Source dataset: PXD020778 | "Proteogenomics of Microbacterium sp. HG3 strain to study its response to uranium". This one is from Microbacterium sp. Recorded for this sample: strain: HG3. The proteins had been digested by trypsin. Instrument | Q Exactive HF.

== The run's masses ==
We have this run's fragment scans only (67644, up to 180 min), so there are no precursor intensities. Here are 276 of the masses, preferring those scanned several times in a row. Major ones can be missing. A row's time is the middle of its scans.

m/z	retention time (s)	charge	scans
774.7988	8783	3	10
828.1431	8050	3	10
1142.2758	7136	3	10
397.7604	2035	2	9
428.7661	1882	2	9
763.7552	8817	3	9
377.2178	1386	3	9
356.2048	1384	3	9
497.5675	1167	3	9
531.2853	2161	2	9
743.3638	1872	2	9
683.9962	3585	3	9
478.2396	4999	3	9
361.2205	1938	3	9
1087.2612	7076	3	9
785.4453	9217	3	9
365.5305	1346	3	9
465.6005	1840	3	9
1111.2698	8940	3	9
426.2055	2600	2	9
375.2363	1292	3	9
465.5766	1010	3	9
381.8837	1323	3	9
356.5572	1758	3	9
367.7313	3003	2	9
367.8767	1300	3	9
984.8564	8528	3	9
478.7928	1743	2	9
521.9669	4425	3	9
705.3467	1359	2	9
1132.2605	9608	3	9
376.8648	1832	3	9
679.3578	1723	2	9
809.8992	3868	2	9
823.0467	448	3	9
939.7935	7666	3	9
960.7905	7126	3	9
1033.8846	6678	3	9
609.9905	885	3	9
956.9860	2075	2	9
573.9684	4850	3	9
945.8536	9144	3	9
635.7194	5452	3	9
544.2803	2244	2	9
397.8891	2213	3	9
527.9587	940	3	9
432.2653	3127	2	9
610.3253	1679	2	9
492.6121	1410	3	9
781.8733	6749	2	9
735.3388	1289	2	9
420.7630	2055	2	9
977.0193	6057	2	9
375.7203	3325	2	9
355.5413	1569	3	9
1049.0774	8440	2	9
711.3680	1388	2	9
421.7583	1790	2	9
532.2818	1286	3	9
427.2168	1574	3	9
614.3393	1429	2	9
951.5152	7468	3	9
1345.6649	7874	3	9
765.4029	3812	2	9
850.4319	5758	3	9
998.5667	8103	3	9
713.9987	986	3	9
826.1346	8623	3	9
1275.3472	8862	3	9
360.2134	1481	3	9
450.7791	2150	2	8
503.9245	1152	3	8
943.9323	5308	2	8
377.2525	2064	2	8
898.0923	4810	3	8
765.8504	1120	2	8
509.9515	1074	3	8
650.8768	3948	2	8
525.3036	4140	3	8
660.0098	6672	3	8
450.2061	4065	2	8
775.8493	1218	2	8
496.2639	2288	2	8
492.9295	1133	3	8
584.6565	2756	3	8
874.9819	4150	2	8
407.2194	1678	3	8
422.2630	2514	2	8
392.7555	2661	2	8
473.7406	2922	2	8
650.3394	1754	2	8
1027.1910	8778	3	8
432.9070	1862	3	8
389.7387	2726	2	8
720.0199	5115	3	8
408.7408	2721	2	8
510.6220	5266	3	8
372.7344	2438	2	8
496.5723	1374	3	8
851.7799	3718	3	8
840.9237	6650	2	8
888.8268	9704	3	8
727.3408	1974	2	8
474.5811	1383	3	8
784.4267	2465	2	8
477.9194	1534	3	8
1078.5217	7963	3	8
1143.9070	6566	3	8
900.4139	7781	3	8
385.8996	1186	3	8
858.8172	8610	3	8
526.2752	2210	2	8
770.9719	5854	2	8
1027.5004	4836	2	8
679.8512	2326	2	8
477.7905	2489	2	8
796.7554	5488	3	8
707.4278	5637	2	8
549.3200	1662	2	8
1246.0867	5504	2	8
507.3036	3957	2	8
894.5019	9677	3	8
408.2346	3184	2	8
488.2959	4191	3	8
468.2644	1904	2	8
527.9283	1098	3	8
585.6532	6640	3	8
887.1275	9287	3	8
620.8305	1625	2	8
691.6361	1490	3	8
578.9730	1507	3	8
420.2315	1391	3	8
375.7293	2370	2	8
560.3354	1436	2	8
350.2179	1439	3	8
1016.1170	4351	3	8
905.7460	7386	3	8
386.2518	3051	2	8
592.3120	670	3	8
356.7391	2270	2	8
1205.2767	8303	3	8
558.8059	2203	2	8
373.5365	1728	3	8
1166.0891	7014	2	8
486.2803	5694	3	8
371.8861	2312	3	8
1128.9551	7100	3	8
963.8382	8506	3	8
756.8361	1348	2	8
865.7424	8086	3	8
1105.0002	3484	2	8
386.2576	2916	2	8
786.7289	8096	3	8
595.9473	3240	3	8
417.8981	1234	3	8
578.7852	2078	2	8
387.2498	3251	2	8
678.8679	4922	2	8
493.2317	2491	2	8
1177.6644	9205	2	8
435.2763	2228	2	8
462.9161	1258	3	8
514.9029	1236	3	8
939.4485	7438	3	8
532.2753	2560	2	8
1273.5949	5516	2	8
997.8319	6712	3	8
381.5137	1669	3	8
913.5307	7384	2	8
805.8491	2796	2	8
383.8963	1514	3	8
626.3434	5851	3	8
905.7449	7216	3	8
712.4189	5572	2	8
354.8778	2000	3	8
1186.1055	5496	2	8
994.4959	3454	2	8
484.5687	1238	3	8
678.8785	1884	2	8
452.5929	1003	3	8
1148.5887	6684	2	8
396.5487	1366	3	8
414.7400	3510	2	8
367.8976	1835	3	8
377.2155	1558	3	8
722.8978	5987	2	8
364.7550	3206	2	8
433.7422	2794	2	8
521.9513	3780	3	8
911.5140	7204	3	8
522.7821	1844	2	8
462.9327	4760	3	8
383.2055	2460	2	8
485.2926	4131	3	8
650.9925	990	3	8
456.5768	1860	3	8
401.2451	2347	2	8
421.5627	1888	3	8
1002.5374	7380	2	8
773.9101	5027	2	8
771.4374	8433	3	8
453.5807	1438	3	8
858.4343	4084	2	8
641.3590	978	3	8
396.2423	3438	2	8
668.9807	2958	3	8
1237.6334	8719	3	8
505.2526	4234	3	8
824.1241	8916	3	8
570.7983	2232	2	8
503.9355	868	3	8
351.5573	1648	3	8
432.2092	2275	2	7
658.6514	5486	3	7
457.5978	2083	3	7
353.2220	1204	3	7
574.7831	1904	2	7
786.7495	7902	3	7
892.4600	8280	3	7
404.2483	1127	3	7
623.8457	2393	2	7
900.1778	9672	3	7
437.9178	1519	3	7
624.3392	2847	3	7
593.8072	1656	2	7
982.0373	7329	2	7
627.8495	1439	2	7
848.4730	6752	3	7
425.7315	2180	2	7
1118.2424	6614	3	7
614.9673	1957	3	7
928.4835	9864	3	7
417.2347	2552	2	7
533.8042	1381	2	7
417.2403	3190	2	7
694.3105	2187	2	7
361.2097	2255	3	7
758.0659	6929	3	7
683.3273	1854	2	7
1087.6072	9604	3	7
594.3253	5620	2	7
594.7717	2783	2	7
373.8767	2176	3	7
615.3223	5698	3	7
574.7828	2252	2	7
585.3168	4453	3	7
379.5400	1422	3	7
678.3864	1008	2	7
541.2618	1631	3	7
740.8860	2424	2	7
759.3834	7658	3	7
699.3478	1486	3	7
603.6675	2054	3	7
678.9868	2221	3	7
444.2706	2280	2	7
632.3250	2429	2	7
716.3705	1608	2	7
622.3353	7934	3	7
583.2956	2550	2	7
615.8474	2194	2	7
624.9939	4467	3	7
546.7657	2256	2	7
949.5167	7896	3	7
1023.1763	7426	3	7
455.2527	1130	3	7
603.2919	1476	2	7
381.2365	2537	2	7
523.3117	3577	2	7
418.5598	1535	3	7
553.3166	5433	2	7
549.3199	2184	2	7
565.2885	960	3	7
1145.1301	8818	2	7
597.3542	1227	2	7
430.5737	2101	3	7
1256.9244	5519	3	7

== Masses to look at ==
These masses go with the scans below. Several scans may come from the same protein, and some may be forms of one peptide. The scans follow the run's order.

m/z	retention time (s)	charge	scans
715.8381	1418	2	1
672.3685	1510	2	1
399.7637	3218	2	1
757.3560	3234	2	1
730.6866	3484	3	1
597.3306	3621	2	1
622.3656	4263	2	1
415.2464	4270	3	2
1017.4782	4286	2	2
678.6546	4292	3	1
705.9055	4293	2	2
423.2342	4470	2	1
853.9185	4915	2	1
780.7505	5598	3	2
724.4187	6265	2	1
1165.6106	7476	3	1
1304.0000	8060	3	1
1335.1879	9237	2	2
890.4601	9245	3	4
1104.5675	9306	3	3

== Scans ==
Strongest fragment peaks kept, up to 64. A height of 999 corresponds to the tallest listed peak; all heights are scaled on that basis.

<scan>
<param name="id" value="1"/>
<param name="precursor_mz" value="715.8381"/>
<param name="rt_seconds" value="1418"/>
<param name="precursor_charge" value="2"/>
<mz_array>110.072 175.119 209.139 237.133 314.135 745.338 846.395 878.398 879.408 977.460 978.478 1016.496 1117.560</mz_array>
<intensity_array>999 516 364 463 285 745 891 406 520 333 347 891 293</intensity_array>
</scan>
Assignments: 175.119 = y1+ +R, 745.338 = y6+, 846.395 = y7+ +T, 1016.496 = y9+ +GI, 1117.560 = y10+ +T, 314.135 = b3+ +DPT
Hits:
#1 DPTTGITPSEQER, 0.90
From: LLM class flavin-dependent oxidoreductase (F6W70_06900, A0AAD3X4C8, Microbacterium maritypicum)

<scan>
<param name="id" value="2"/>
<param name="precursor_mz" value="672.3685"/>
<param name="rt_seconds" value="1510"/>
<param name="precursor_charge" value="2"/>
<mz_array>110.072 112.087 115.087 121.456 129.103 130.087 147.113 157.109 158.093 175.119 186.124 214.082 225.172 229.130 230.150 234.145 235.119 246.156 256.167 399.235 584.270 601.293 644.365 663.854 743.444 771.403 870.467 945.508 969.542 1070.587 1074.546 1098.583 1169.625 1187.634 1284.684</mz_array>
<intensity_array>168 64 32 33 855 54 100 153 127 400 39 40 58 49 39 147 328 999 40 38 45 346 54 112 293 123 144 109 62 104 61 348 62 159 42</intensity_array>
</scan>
Assignments: 175.119 = y1+ +R, 246.156 = y2+ +A, 644.365 = y6+, 743.444 = y7+ +V, 945.508 = y9+ +SD, 1074.546 = y10+ +E, 1187.634 = y11+ +L, 399.235 = b3+ +RLE, 601.293 = b5+ +SD, 771.403 = b7+ +VA, 870.467 = b8+ +V, 969.542 = b9+ +V, 1098.583 = b10+ +E, 1169.625 = b11+ +A, 157.109 = y1-H2O+, 158.093 = y1-NH3+, 229.130 = y2-NH3+, 584.270 = b5-NH3+, 1070.587 = a10+, 663.854 = parent-NH3++, 112.087 = Imm-R-NH3
Hits:
#1 RLESDVAVVEAR, 0.99
From: Uncharacterized protein (MLI01_19970, A0A4Y4B8R6, Microbacterium maritypicum)

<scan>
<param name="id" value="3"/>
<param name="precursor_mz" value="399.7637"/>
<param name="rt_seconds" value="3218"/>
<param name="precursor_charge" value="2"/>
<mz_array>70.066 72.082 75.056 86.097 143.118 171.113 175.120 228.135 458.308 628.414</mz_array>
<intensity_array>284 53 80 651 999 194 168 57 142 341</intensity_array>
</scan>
Assignments: 175.120 = y1+ +R, 458.308 = y4+ +ALV, 628.414 = y6+ +GL, 171.113 = b2+ +GI, 228.135 = b3+ +G, 143.118 = a2+, 72.082 = Imm-V, 86.097 = Imm-L/I
Hits:
#1 GIGLALVR, 0.45
#2 GLGLALVR, 0.10
#3 GLGLAIVR, 0.10
#4 GLGLVIAR, 0.10
From: histidine kinase (DC432_09450, A0A2T7WI07, Microbacterium testaceum), if the peptide is right

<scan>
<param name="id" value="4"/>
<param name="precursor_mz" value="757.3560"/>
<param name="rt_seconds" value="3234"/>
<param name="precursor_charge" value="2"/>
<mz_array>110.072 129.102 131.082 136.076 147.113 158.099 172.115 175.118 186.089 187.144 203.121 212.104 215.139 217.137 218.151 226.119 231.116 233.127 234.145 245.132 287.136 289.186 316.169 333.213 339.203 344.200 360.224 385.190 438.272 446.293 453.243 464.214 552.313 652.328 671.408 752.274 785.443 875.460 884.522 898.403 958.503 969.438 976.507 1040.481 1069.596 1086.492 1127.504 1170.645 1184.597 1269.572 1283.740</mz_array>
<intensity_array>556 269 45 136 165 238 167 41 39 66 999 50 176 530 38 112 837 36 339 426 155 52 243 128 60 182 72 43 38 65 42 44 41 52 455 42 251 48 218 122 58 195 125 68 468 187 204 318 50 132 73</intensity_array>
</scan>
Assignments: 147.113 = y1+ +K, 218.151 = y2+ +A, 289.186 = y3+ +A, 360.224 = y4+ +A, 652.328 = y6+ +YE, 898.403 = y8+ +MD, 969.438 = y9+ +A, 1040.481 = y10+ +A, 1127.504 = y11+ +S, 1269.572 = y13+ +AA, 245.132 = b2+ +ML, 316.169 = b3+ +A, 129.102 = y1-H2O+, 217.137 = a2+, 136.076 = Imm-Y
Hits:
#1 MLAASAAMDYEAAAK, 0.99
From: UvrABC system protein C (uvrC, A0A4Y4B2Y4, Microbacterium maritypicum)
Apparently also in the isolation window: MVLTGQVNPQLVSK, charge 2, m/z 757.43; its peaks: 231.116 = b2+, 234.145 = y2+, 333.213 = y3+, 344.200 = b3+, 671.408 = y6+, 884.522 = y8+, 1069.596 = y10+, 1170.645 = y11+, 1283.740 = y12+

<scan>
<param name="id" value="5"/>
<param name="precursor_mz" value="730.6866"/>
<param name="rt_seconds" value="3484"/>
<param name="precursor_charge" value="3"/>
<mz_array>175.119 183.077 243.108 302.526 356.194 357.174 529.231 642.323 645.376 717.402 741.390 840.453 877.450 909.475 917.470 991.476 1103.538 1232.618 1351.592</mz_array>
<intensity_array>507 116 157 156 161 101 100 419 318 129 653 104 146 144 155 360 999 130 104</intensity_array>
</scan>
Assignments: 175.119 = y1+ +R, 717.402 = y6+, 877.450 = y7+ +C[Carbamidomethyl], 1103.538 = y9+ +PE, 529.231 = b5+, 642.323 = b6+ +L, 741.390 = b7+ +V, 840.453 = b8+ +V, 909.475 = b9-H2O+
Hits:
#1 RAADDLVVSC[Carbamidomethyl]PEC[Carbamidomethyl]GC[Carbamidomethyl]ILVR, 0.90
From: Uncharacterized protein (MLI01_19970, A0A4Y4B8R6, Microbacterium maritypicum)

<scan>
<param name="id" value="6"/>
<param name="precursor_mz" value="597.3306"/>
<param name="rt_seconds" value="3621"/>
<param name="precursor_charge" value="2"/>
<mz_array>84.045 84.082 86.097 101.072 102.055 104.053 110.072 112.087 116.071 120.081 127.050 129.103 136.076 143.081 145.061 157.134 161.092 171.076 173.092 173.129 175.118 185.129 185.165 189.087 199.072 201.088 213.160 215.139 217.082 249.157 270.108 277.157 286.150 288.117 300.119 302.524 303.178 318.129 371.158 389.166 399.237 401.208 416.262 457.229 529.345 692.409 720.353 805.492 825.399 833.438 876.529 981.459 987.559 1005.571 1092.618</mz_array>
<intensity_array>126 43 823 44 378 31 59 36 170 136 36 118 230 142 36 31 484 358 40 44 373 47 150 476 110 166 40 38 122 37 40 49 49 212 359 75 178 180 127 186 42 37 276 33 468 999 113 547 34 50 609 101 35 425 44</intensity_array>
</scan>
Assignments: 175.118 = y1+ +R, 303.178 = y2+ +Q, 416.262 = y3+ +L, 529.345 = y4+ +L, 692.409 = y5+ +Y, 805.492 = y6+ +L, 876.529 = y7+ +A, 1005.571 = y8+ +E, 189.087 = b2+ +TS, 318.129 = b3+ +E, 389.166 = b4+ +A, 286.150 = y2-NH3+, 399.237 = y3-NH3+, 987.559 = y8-H2O+, 171.076 = b2-H2O+, 300.119 = b3-H2O+, 371.158 = b4-H2O+, 161.092 = a2+, 157.134 = AL-CO internal, 173.092 = EA-CO internal, 185.129 = AL internal, 199.072 = SE-H2O internal, 201.088 = EA internal, 217.082 = SE internal, 249.157 = LY-CO internal, 270.108 = SEA-H2O internal, 277.157 = LY internal, 288.117 = SEA internal, 84.045 = Imm-E-H2O, 86.097 = Imm-L/I, 101.072 = Imm-Q, 102.055 = Imm-E, 112.087 = Imm-R-NH3, 136.076 = Imm-Y
Hits:
#1 TSEALYLLQR, 0.99
From: UvrABC system protein C (uvrC, A0A4Y4B2Y4, Microbacterium maritypicum)

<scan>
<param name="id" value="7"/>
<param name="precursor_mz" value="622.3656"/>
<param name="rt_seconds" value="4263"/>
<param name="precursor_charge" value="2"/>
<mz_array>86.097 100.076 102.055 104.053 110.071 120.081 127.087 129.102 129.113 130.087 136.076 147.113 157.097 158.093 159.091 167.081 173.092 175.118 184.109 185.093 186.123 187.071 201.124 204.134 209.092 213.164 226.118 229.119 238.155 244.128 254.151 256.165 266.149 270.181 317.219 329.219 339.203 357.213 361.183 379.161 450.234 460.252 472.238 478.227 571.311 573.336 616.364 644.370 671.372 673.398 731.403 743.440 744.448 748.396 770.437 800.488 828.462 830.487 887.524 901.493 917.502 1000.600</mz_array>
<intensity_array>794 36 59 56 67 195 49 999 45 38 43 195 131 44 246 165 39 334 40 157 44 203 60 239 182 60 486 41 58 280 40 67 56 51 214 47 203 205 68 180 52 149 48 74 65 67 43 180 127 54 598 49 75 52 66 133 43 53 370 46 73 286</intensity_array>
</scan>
Assignments: 147.113 = y1+ +K, 204.134 = y2+ +G, 317.219 = y3+ +L, 616.364 = y6+ +EAV, 800.488 = y8+ +AI, 887.524 = y9+ +S, 1000.600 = y10+ +L, 244.128 = b2+ +DK, 357.213 = b3+ +L, 828.462 = b8+, 129.102 = y1-H2O+, 130.087 = y1-NH3+, 186.123 = y2-H2O+, 226.118 = b2-H2O+, 339.203 = b3-H2O+, 329.219 = a3+, 270.181 = VLG internal, 86.097 = Imm-L/I, 102.055 = Imm-E
Hits:
#1 DKLSAIEAVLGK, 0.99
From: UvrABC system protein C (uvrC, A0A4Y4B2Y4, Microbacterium maritypicum)

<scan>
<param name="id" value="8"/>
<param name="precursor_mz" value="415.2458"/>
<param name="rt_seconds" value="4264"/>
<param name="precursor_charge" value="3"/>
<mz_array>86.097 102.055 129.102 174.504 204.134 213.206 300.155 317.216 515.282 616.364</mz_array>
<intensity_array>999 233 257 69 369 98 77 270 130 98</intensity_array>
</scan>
Same neutral mass as scan 7, at another charge and at about the same time. Recurring here: that scan's y2+, y3+ and y6+.
Assignments: 204.134 = y2+ +GK, 317.216 = y3+ +L, 616.364 = y6+ +EAV, 515.282 = b5+, 129.102 = y1-H2O+, 300.155 = EAV internal, 86.097 = Imm-L/I, 102.055 = Imm-E
Hits:
#1 DKLSAIEAVLGK, 0.90
From: UvrABC system protein C (uvrC, A0A4Y4B2Y4, Microbacterium maritypicum)

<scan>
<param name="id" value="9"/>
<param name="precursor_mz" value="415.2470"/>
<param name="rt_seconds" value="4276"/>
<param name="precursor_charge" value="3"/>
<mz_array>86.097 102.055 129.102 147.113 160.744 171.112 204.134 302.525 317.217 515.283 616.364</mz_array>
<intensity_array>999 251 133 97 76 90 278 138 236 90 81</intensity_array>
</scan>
Same neutral mass as scan 7, at another charge and at about the same time. Shared peaks include scan 7's y1+, y2+, y3+ and y6+.
Assignments: 147.113 = y1+ +K, 204.134 = y2+ +G, 317.217 = y3+ +L, 616.364 = y6+ +EAV, 515.283 = b5+, 129.102 = y1-H2O+, 171.112 = AV internal, 86.097 = Imm-L/I, 102.055 = Imm-E
Hits:
#1 DKLSAIEAVLGK, 0.90
From: UvrABC system protein C (uvrC, A0A4Y4B2Y4, Microbacterium maritypicum)

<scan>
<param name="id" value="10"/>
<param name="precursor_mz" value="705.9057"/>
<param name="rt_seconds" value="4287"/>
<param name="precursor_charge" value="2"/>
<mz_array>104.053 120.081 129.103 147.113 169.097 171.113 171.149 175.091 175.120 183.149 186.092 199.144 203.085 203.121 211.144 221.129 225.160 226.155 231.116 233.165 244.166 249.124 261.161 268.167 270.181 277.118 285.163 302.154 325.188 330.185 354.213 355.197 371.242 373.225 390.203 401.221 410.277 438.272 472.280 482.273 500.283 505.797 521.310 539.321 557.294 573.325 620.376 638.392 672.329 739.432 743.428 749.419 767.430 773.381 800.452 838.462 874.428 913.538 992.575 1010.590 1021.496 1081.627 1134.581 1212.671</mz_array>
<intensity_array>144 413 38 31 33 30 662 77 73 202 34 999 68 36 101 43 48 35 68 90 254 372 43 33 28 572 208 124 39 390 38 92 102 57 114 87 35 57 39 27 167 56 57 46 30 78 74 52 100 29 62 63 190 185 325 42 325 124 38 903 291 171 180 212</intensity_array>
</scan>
Assignments: 147.113 = y1+ +K, 244.166 = y2+ +P, 472.280 = y4+ +VE, 573.325 = y5+ +T, 743.428 = y7+ +GL, 800.452 = y8+ +G, 913.538 = y9+ +L, 1010.590 = y10+ +P, 505.797 = y10++, 1081.627 = y11+ +A, 1212.671 = y12+ +M, 199.144 = b2+ +VV, 330.185 = b3+ +M, 401.221 = b4+ +A, 129.103 = y1-H2O+, 226.155 = y2-H2O+, 355.197 = y3-H2O+, 992.575 = y10-H2O+, 171.149 = a2+, 373.225 = a4+, 169.097 = AP internal, 171.113 = LG internal, 175.091 = MA-CO internal, 183.149 = PL-CO internal, 203.085 = MA internal, 203.121 = VM-CO internal, 211.144 = PL internal, 231.116 = VM internal, 268.167 = PLG internal, 302.154 = VMA internal, 325.188 = PLGG internal, 438.272 = PLGGL internal, 539.321 = PLGGLT internal, 104.053 = Imm-M
Hits:
#1 VVMAPLGGLTVEPK, 0.99

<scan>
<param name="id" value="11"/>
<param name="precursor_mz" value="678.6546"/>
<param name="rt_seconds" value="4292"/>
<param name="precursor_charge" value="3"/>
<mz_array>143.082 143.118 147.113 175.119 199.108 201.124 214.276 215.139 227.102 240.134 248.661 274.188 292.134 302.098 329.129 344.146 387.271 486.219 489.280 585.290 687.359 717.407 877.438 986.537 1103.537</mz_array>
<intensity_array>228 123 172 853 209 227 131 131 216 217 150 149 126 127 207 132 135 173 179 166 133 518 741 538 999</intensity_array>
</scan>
Relative to scan 5, the neutral mass is about 156.10 Da lighter. Shared peaks include scan 5's y1+, y6+, y7+ and y9+. Shifted by that mass: scan 5's b6+ to 486.219 (b5+ here), b7+ to 585.290 (b6+ here).
Assignments: 175.119 = y1+ +R, 274.188 = y2+ +V, 387.271 = y3+ +L, 717.407 = y6+ +GC[Carbamidomethyl]I, 877.438 = y7+ +C[Carbamidomethyl], 1103.537 = y9+ +PE, 143.082 = b2+ +AA, 486.219 = b5+ +DDL, 585.290 = b6+ +V, 199.108 = PE-CO internal, 227.102 = PE internal, 302.098 = ADD internal, 344.146 = DDL internal
Hits:
#1 AADDLVVSC[Carbamidomethyl]PEC[Carbamidomethyl]GC[Carbamidomethyl]ILVR, 0.99
From: Uncharacterized protein (MLI01_19970, A0A4Y4B8R6, Microbacterium maritypicum)

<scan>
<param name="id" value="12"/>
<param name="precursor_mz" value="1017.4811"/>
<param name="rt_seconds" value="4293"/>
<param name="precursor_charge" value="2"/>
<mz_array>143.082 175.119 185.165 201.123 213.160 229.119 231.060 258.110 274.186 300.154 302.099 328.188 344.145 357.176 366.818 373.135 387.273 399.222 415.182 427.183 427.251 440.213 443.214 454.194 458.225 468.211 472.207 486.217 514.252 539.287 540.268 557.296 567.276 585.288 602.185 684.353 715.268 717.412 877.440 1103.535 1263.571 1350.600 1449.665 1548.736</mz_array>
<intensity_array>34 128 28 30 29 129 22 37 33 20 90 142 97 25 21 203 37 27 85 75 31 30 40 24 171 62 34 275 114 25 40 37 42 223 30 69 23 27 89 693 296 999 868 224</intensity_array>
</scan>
The same neutral mass as scan 11, at another charge and at about the same time. Recurring here: that scan's b5+, b6+, y1+, y2+, y3+, y6+, y7+ and y9+.
Assignments: 175.119 = y1+ +R, 274.186 = y2+ +V, 387.273 = y3+ +L, 717.412 = y6+ +GC[Carbamidomethyl]I, 877.440 = y7+ +C[Carbamidomethyl], 1103.535 = y9+ +PE, 1263.571 = y10+ +C[Carbamidomethyl], 1350.600 = y11+ +S, 1449.665 = y12+ +V, 1548.736 = y13+ +V, 143.082 = b2+ +AA, 258.110 = b3+ +D, 373.135 = b4+ +D, 486.217 = b5+ +L, 585.288 = b6+ +V, 684.353 = b7+ +V, 468.211 = b5-H2O+, 567.276 = b6-H2O+, 458.225 = a5+, 557.296 = a6+, 185.165 = LV-CO internal, 201.123 = DL-CO internal, 213.160 = LV internal, 229.119 = DL internal, 231.060 = DD internal, 302.099 = ADD internal, 328.188 = DLV internal, 344.145 = DDL internal, 415.182 = ADDL internal, 443.214 = DDLV internal
Hits:
#1 AADDLVVSC[Carbamidomethyl]PEC[Carbamidomethyl]GC[Carbamidomethyl]ILVR, 0.99
From: Uncharacterized protein (MLI01_19970, A0A4Y4B8R6, Microbacterium maritypicum)

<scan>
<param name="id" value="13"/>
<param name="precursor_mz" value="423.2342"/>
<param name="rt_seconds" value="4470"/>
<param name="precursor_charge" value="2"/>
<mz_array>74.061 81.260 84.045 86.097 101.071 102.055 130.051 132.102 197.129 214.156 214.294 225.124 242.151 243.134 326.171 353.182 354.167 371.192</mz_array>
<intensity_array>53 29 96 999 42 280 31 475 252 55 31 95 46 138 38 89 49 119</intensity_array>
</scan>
Assignments: 132.102 = y1+ +I, 242.151 = b2+ +QI, 371.192 = b3+ +E, 243.134 = y2-H2O+, 225.124 = b2-NH3+, 353.182 = b3-H2O+, 354.167 = b3-NH3+, 101.071 = a1+, 214.156 = a2+, 74.061 = Imm-T, 84.045 = Imm-E-H2O, 86.097 = Imm-L/I, 102.055 = Imm-E
Hits:
#1 QIEITEI, 0.90
From: Type VII secretion protein EccC (MTE01_13870, A0A4Y3QJZ8, Microbacterium testaceum)

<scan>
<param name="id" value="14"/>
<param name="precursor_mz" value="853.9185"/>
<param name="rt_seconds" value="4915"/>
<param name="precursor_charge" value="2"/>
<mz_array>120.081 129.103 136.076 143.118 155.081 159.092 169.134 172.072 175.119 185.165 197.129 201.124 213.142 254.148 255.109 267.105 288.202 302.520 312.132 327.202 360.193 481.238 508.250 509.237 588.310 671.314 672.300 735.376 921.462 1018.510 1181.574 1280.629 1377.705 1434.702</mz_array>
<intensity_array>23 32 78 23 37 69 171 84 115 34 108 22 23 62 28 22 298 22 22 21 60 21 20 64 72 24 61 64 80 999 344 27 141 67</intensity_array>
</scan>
Assignments: 175.119 = y1+ +R, 288.202 = y2+ +I, 588.310 = y5+ +GQD, 735.376 = y6+ +F, 921.462 = y7+ +W, 1018.510 = y8+ +P, 1181.574 = y9+ +Y, 1280.629 = y10+ +V, 1377.705 = y11+ +P, 1434.702 = y12+ +G, 172.072 = b2+ +GN, 255.109 = b3-H2O+, 312.132 = b4-H2O+, 508.250 = b6-H2O+, 509.237 = b6-NH3+, 671.314 = b7-H2O+, 672.300 = b7-NH3+, 155.081 = GP internal, 169.134 = PV-CO internal, 197.129 = PV internal, 254.148 = GPV internal, 360.193 = PVY internal, 120.081 = Imm-F, 136.076 = Imm-Y, 159.092 = Imm-W
Hits:
#1 GNTGPVYPWFGQDIR, 0.99
From: LLM class flavin-dependent oxidoreductase (F6W70_06900, A0AAD3X4C8, Microbacterium maritypicum)

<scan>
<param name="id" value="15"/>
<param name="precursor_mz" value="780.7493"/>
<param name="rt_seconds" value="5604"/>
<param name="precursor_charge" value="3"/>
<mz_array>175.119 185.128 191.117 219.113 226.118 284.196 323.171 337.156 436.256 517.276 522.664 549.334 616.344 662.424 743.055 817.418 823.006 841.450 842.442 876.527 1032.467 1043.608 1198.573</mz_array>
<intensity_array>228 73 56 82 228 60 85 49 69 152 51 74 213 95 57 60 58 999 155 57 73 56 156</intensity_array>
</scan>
Assignments: 175.119 = y1+ +R, 517.276 = y5+, 616.344 = y6+ +V, 841.450 = y8+ +PQ, 1198.573 = y12+, 219.113 = b2+ +FA, 817.418 = b7+, 1043.608 = b9+ +LL, 191.117 = a2+, 226.118 = PQ internal, 323.171 = PPQ internal, 436.256 = PPQL internal, 662.424 = PPQLLL internal
Hits:
#1 FAYPPQLLLVDGGQPQVEAAAR, 0.90
From: UvrABC system protein C (uvrC, A0A4Y4B2Y4, Microbacterium maritypicum)

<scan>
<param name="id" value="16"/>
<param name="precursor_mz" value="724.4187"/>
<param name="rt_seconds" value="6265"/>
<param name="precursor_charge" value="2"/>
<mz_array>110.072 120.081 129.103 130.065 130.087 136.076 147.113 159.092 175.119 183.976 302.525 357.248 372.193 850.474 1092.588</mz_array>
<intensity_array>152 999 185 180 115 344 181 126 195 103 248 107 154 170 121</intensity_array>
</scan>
Assignments: 147.113 = y1+ +K, 357.248 = y3+ +PL, 850.474 = y8+, 372.193 = b3+ +[Gln->pyro-Glu]-QLF, 129.103 = y1-H2O+, 130.087 = y1-NH3+, 110.072 = Imm-H, 120.081 = Imm-F
Hits:
#1 [Gln->pyro-Glu]-QLFLIDHAGLPLK, 0.90
From: LLM class flavin-dependent oxidoreductase (F6W70_06900, A0AAD3X4C8, Microbacterium maritypicum)

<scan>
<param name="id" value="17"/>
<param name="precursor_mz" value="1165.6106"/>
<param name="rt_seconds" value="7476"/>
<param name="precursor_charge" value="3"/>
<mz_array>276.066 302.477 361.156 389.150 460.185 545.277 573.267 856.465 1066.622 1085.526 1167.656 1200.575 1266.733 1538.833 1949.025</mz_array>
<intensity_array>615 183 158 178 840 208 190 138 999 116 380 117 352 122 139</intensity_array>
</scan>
Assignments: 856.465 = y7+, 1066.622 = y9+ +PL, 1167.656 = y10+ +T, 1266.733 = y11+ +V, 460.185 = b4+, 573.267 = b5+ +I, 545.277 = a5+, 276.066 = C[Carbamidomethyl]D internal, 389.150 = IC[Carbamidomethyl]D internal
Hits:
#1 AIC[Carbamidomethyl]DIPSVSGDEKTLADAIEAAVTPLGHLQVFR isolated at M+1, 0.60

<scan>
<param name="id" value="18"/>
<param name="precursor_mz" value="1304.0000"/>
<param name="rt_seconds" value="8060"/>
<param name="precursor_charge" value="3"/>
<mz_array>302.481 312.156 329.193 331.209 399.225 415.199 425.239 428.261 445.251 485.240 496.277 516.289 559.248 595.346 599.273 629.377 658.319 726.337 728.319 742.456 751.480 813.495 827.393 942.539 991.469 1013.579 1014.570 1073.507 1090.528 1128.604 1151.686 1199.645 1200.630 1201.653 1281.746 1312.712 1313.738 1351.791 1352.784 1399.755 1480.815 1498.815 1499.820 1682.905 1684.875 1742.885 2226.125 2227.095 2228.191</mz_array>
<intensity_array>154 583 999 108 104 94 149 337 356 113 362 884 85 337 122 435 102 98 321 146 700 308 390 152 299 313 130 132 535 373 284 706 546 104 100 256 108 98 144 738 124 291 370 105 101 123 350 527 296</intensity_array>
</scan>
Assignments: 331.209 = y3+ +GVR, 445.251 = y4+ +N, 516.289 = y5+ +A, 629.377 = y6+ +I, 742.456 = y7+ +L, 813.495 = y8+ +A, 942.539 = y9+ +E, 1013.579 = y10+ +A, 1128.604 = y11+ +D, 1199.645 = y12+ +A, 1312.712 = y13+ +L, 1399.755 = y14+ +S, 1498.815 = y15+ +V, 2226.125 = y22+, 991.469 = b9+, 1090.528 = b10+ +V, 1684.875 = b16+, 1480.815 = y15-H2O+, 415.199 = b4-H2O+, 559.248 = b6-H2O+, 658.319 = b7-H2O+, 312.156 = PVD internal, 399.225 = VDIA internal, 425.239 = EVPV internal, 485.240 = PSATQ internal, 496.277 = PVDIA internal, 595.346 = PVDIAV internal, 1499.820 = y15+ isotope
Hits:
#1 FVEGGSVWEVPVDIAVPSATQNEVSLADAEALIANGVR, 0.90

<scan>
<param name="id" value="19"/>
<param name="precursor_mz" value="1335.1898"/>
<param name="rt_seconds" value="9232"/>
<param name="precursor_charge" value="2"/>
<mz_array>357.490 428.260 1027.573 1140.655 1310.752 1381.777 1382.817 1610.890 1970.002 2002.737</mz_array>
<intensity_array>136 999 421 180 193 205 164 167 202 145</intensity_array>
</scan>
Assignments: 428.260 = y4+, 1027.573 = y10+, 1140.655 = y11+ +I, 1310.752 = y13+ +AV, 1381.777 = y14+ +A
Hits:
#1 MVNEQVTEEDIAAVIAAWTGIPVGR, 0.60

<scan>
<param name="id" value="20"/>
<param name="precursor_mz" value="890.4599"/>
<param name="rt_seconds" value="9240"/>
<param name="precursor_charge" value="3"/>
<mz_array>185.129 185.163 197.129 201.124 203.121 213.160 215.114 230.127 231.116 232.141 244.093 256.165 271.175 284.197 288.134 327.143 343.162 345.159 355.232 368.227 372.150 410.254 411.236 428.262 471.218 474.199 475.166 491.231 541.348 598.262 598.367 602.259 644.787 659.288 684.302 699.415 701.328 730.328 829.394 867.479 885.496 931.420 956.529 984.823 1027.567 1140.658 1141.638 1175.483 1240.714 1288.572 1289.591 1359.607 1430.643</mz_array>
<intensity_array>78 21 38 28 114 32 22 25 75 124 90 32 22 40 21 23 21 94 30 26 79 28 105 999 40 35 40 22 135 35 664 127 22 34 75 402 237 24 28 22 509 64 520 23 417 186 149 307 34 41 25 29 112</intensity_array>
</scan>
Assignments: 232.141 = y2+ +GR, 428.262 = y4+ +PV, 541.348 = y5+ +I, 271.175 = y5++, 598.367 = y6+ +G, 699.415 = y7+ +T, 885.496 = y8+ +W, 956.529 = y9+ +A, 1027.567 = y10+ +A, 1140.658 = y11+ +I, 231.116 = b2+ +MV, 345.159 = b3+ +N, 474.199 = b4+ +E, 602.259 = b5+ +Q, 701.328 = b6+ +V, 931.420 = b8+ +TE, 1175.483 = b10+ +ED, 1288.572 = b11+ +I, 1359.607 = b12+ +A, 1430.643 = b13+ +A, 215.114 = y2-NH3+, 410.254 = y4-H2O+, 411.236 = y4-NH3+, 867.479 = y8-H2O+, 327.143 = b3-H2O+, 684.302 = b6-NH3+, 203.121 = a2+, 185.129 = IA internal, 185.163 = VI-CO internal, 197.129 = PV internal, 201.124 = VT internal, 213.160 = VI internal, 244.093 = NE internal, 256.165 = IAA internal, 284.197 = AVI internal, 288.134 = WT internal, 343.162 = VNE internal, 355.232 = IAAV internal, 372.150 = NEQ internal, 471.218 = VNEQ internal, 475.166 = TEED internal
Hits:
#1 MVNEQVTEEDIAAVIAAWTGIPVGR, 0.99

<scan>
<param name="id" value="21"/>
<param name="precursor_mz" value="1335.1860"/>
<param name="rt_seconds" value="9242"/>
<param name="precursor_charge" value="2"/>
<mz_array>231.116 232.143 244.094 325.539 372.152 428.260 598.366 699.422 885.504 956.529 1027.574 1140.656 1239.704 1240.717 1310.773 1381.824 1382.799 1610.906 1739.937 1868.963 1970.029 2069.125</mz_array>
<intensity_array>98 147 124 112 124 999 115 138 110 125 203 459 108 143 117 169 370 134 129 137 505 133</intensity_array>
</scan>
The same neutral mass as scan 20, in a different charge state and at about the same time. Recurring here: that scan's y2+, y4+, y6+, y7+, y8+, y9+, y10+ and y11+.
Assignments: 232.143 = y2+ +GR, 428.260 = y4+ +PV, 598.366 = y6+ +GI, 699.422 = y7+ +T, 885.504 = y8+ +W, 956.529 = y9+ +A, 1027.574 = y10+ +A, 1140.656 = y11+ +I, 1239.704 = y12+ +V, 1310.773 = y13+ +A, 231.116 = b2+ +MV, 244.094 = NE internal, 372.152 = NEQ internal, 1240.717 = y12+ isotope
Hits:
#1 MVNEQVTEEDIAAVIAAWTGIPVGR, 0.90

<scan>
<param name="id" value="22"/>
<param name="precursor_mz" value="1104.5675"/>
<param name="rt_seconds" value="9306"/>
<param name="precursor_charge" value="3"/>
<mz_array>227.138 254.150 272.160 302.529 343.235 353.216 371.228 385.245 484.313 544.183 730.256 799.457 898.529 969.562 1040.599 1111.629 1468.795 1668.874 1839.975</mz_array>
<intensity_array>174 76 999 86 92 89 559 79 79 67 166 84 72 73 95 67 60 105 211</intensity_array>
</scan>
Assignments: 799.457 = y6+, 898.529 = y7+ +V, 969.562 = y8+ +A, 1040.599 = y9+ +A, 1111.629 = y10+ +A, 1468.795 = y13+ +DEL, 1668.874 = y15+ +AE, 272.160 = b3+ +SAL, 371.228 = b4+ +V, 484.313 = b5+ +L, 254.150 = b3-H2O+, 353.216 = b4-H2O+, 343.235 = a4+
Hits:
#1 SALVLPSDEDADLFGIAEDELAAAVQHFVIR, 0.90
From: UvrABC system protein C (uvrC, A0A4Y4B2Y4, Microbacterium maritypicum)

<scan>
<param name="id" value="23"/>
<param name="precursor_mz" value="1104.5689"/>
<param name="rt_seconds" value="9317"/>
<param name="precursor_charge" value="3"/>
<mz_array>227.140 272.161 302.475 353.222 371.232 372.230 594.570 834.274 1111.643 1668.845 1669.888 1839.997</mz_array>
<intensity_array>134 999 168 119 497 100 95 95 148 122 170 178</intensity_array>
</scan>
Same precursor as scan 22 and at about the same time. Shared peaks include that scan's b3+, b4+, y10+ and y15+.
Assignments: 1111.643 = y10+, 1668.845 = y15+, 272.161 = b3+ +SAL, 371.232 = b4+ +V, 353.222 = b4-H2O+
Hits:
#1 SALVLPSDEDADLFGIAEDELAAAVQHFVIR, 0.60
From: UvrABC system protein C (uvrC, A0A4Y4B2Y4, Microbacterium maritypicum), if the peptide is right

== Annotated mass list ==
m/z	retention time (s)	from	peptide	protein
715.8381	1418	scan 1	DPTTGITPSEQER	LLM class flavin-dependent oxidoreductase (A0AAD3X4C8)
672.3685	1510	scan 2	RLESDVAVVEAR	Uncharacterized protein (A0A4Y4B8R6)
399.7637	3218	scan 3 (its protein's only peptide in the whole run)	GIGLALVR (only a guess)	histidine kinase (A0A2T7WI07), if the peptide is right (rests on one peptide)
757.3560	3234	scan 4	MLAASAAMDYEAAAK	uvrC
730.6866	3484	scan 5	RAADDLVVSC[Carbamidomethyl]PEC[Carbamidomethyl]GC[Carbamidomethyl]ILVR	Uncharacterized protein (A0A4Y4B8R6)
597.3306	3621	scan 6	TSEALYLLQR	uvrC
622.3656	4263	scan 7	DKLSAIEAVLGK	uvrC
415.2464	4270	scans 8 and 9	DKLSAIEAVLGK	uvrC
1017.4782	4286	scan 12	AADDLVVSC[Carbamidomethyl]PEC[Carbamidomethyl]GC[Carbamidomethyl]ILVR	Uncharacterized protein (A0A4Y4B8R6)
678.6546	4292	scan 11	AADDLVVSC[Carbamidomethyl]PEC[Carbamidomethyl]GC[Carbamidomethyl]ILVR	Uncharacterized protein (A0A4Y4B8R6)
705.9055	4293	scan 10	VVMAPLGGLTVEPK	-
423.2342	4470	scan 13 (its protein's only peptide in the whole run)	QIEITEI	Type VII secretion protein EccC (A0A4Y3QJZ8) (rests on one peptide)
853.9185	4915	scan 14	GNTGPVYPWFGQDIR	LLM class flavin-dependent oxidoreductase (A0AAD3X4C8)
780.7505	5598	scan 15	FAYPPQLLLVDGGQPQVEAAAR	uvrC
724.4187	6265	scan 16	[Gln->pyro-Glu]-QLFLIDHAGLPLK	LLM class flavin-dependent oxidoreductase (A0AAD3X4C8)
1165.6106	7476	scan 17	AIC[Carbamidomethyl]DIPSVSGDEKTLADAIEAAVTPLGHLQVFR isolated at M+1 (uncertain)	-
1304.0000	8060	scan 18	FVEGGSVWEVPVDIAVPSATQNEVSLADAEALIANGVR	-
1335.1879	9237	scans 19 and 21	MVNEQVTEEDIAAVIAAWTGIPVGR	-
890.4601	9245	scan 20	MVNEQVTEEDIAAVIAAWTGIPVGR	-
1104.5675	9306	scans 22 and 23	SALVLPSDEDADLFGIAEDELAAAVQHFVIR	uvrC

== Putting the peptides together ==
- Scans 1, 14 and 16: 3 peptides of LLM class flavin-dependent oxidoreductase (F6W70_06900, A0AAD3X4C8, Microbacterium maritypicum). These scans cover residues 23-35, 122-136 and 311-323 of its 408 residues.
- Scans 2, 5, 11 and 12: 3 peptides of Uncharacterized protein (MLI01_19970, A0A4Y4B8R6, Microbacterium maritypicum). These scans cover residues 67-78 and 219-237 of its 244 residues.
- Scans 4, 6, 7, 8, 9, 15 and 22: 5 peptides of UvrABC system protein C (uvrC, A0A4Y4B2Y4, Microbacterium maritypicum). These scans cover residues 218-232, 235-277, 490-511 and 547-556 of its 634 residues. Scan 23 may belong here too.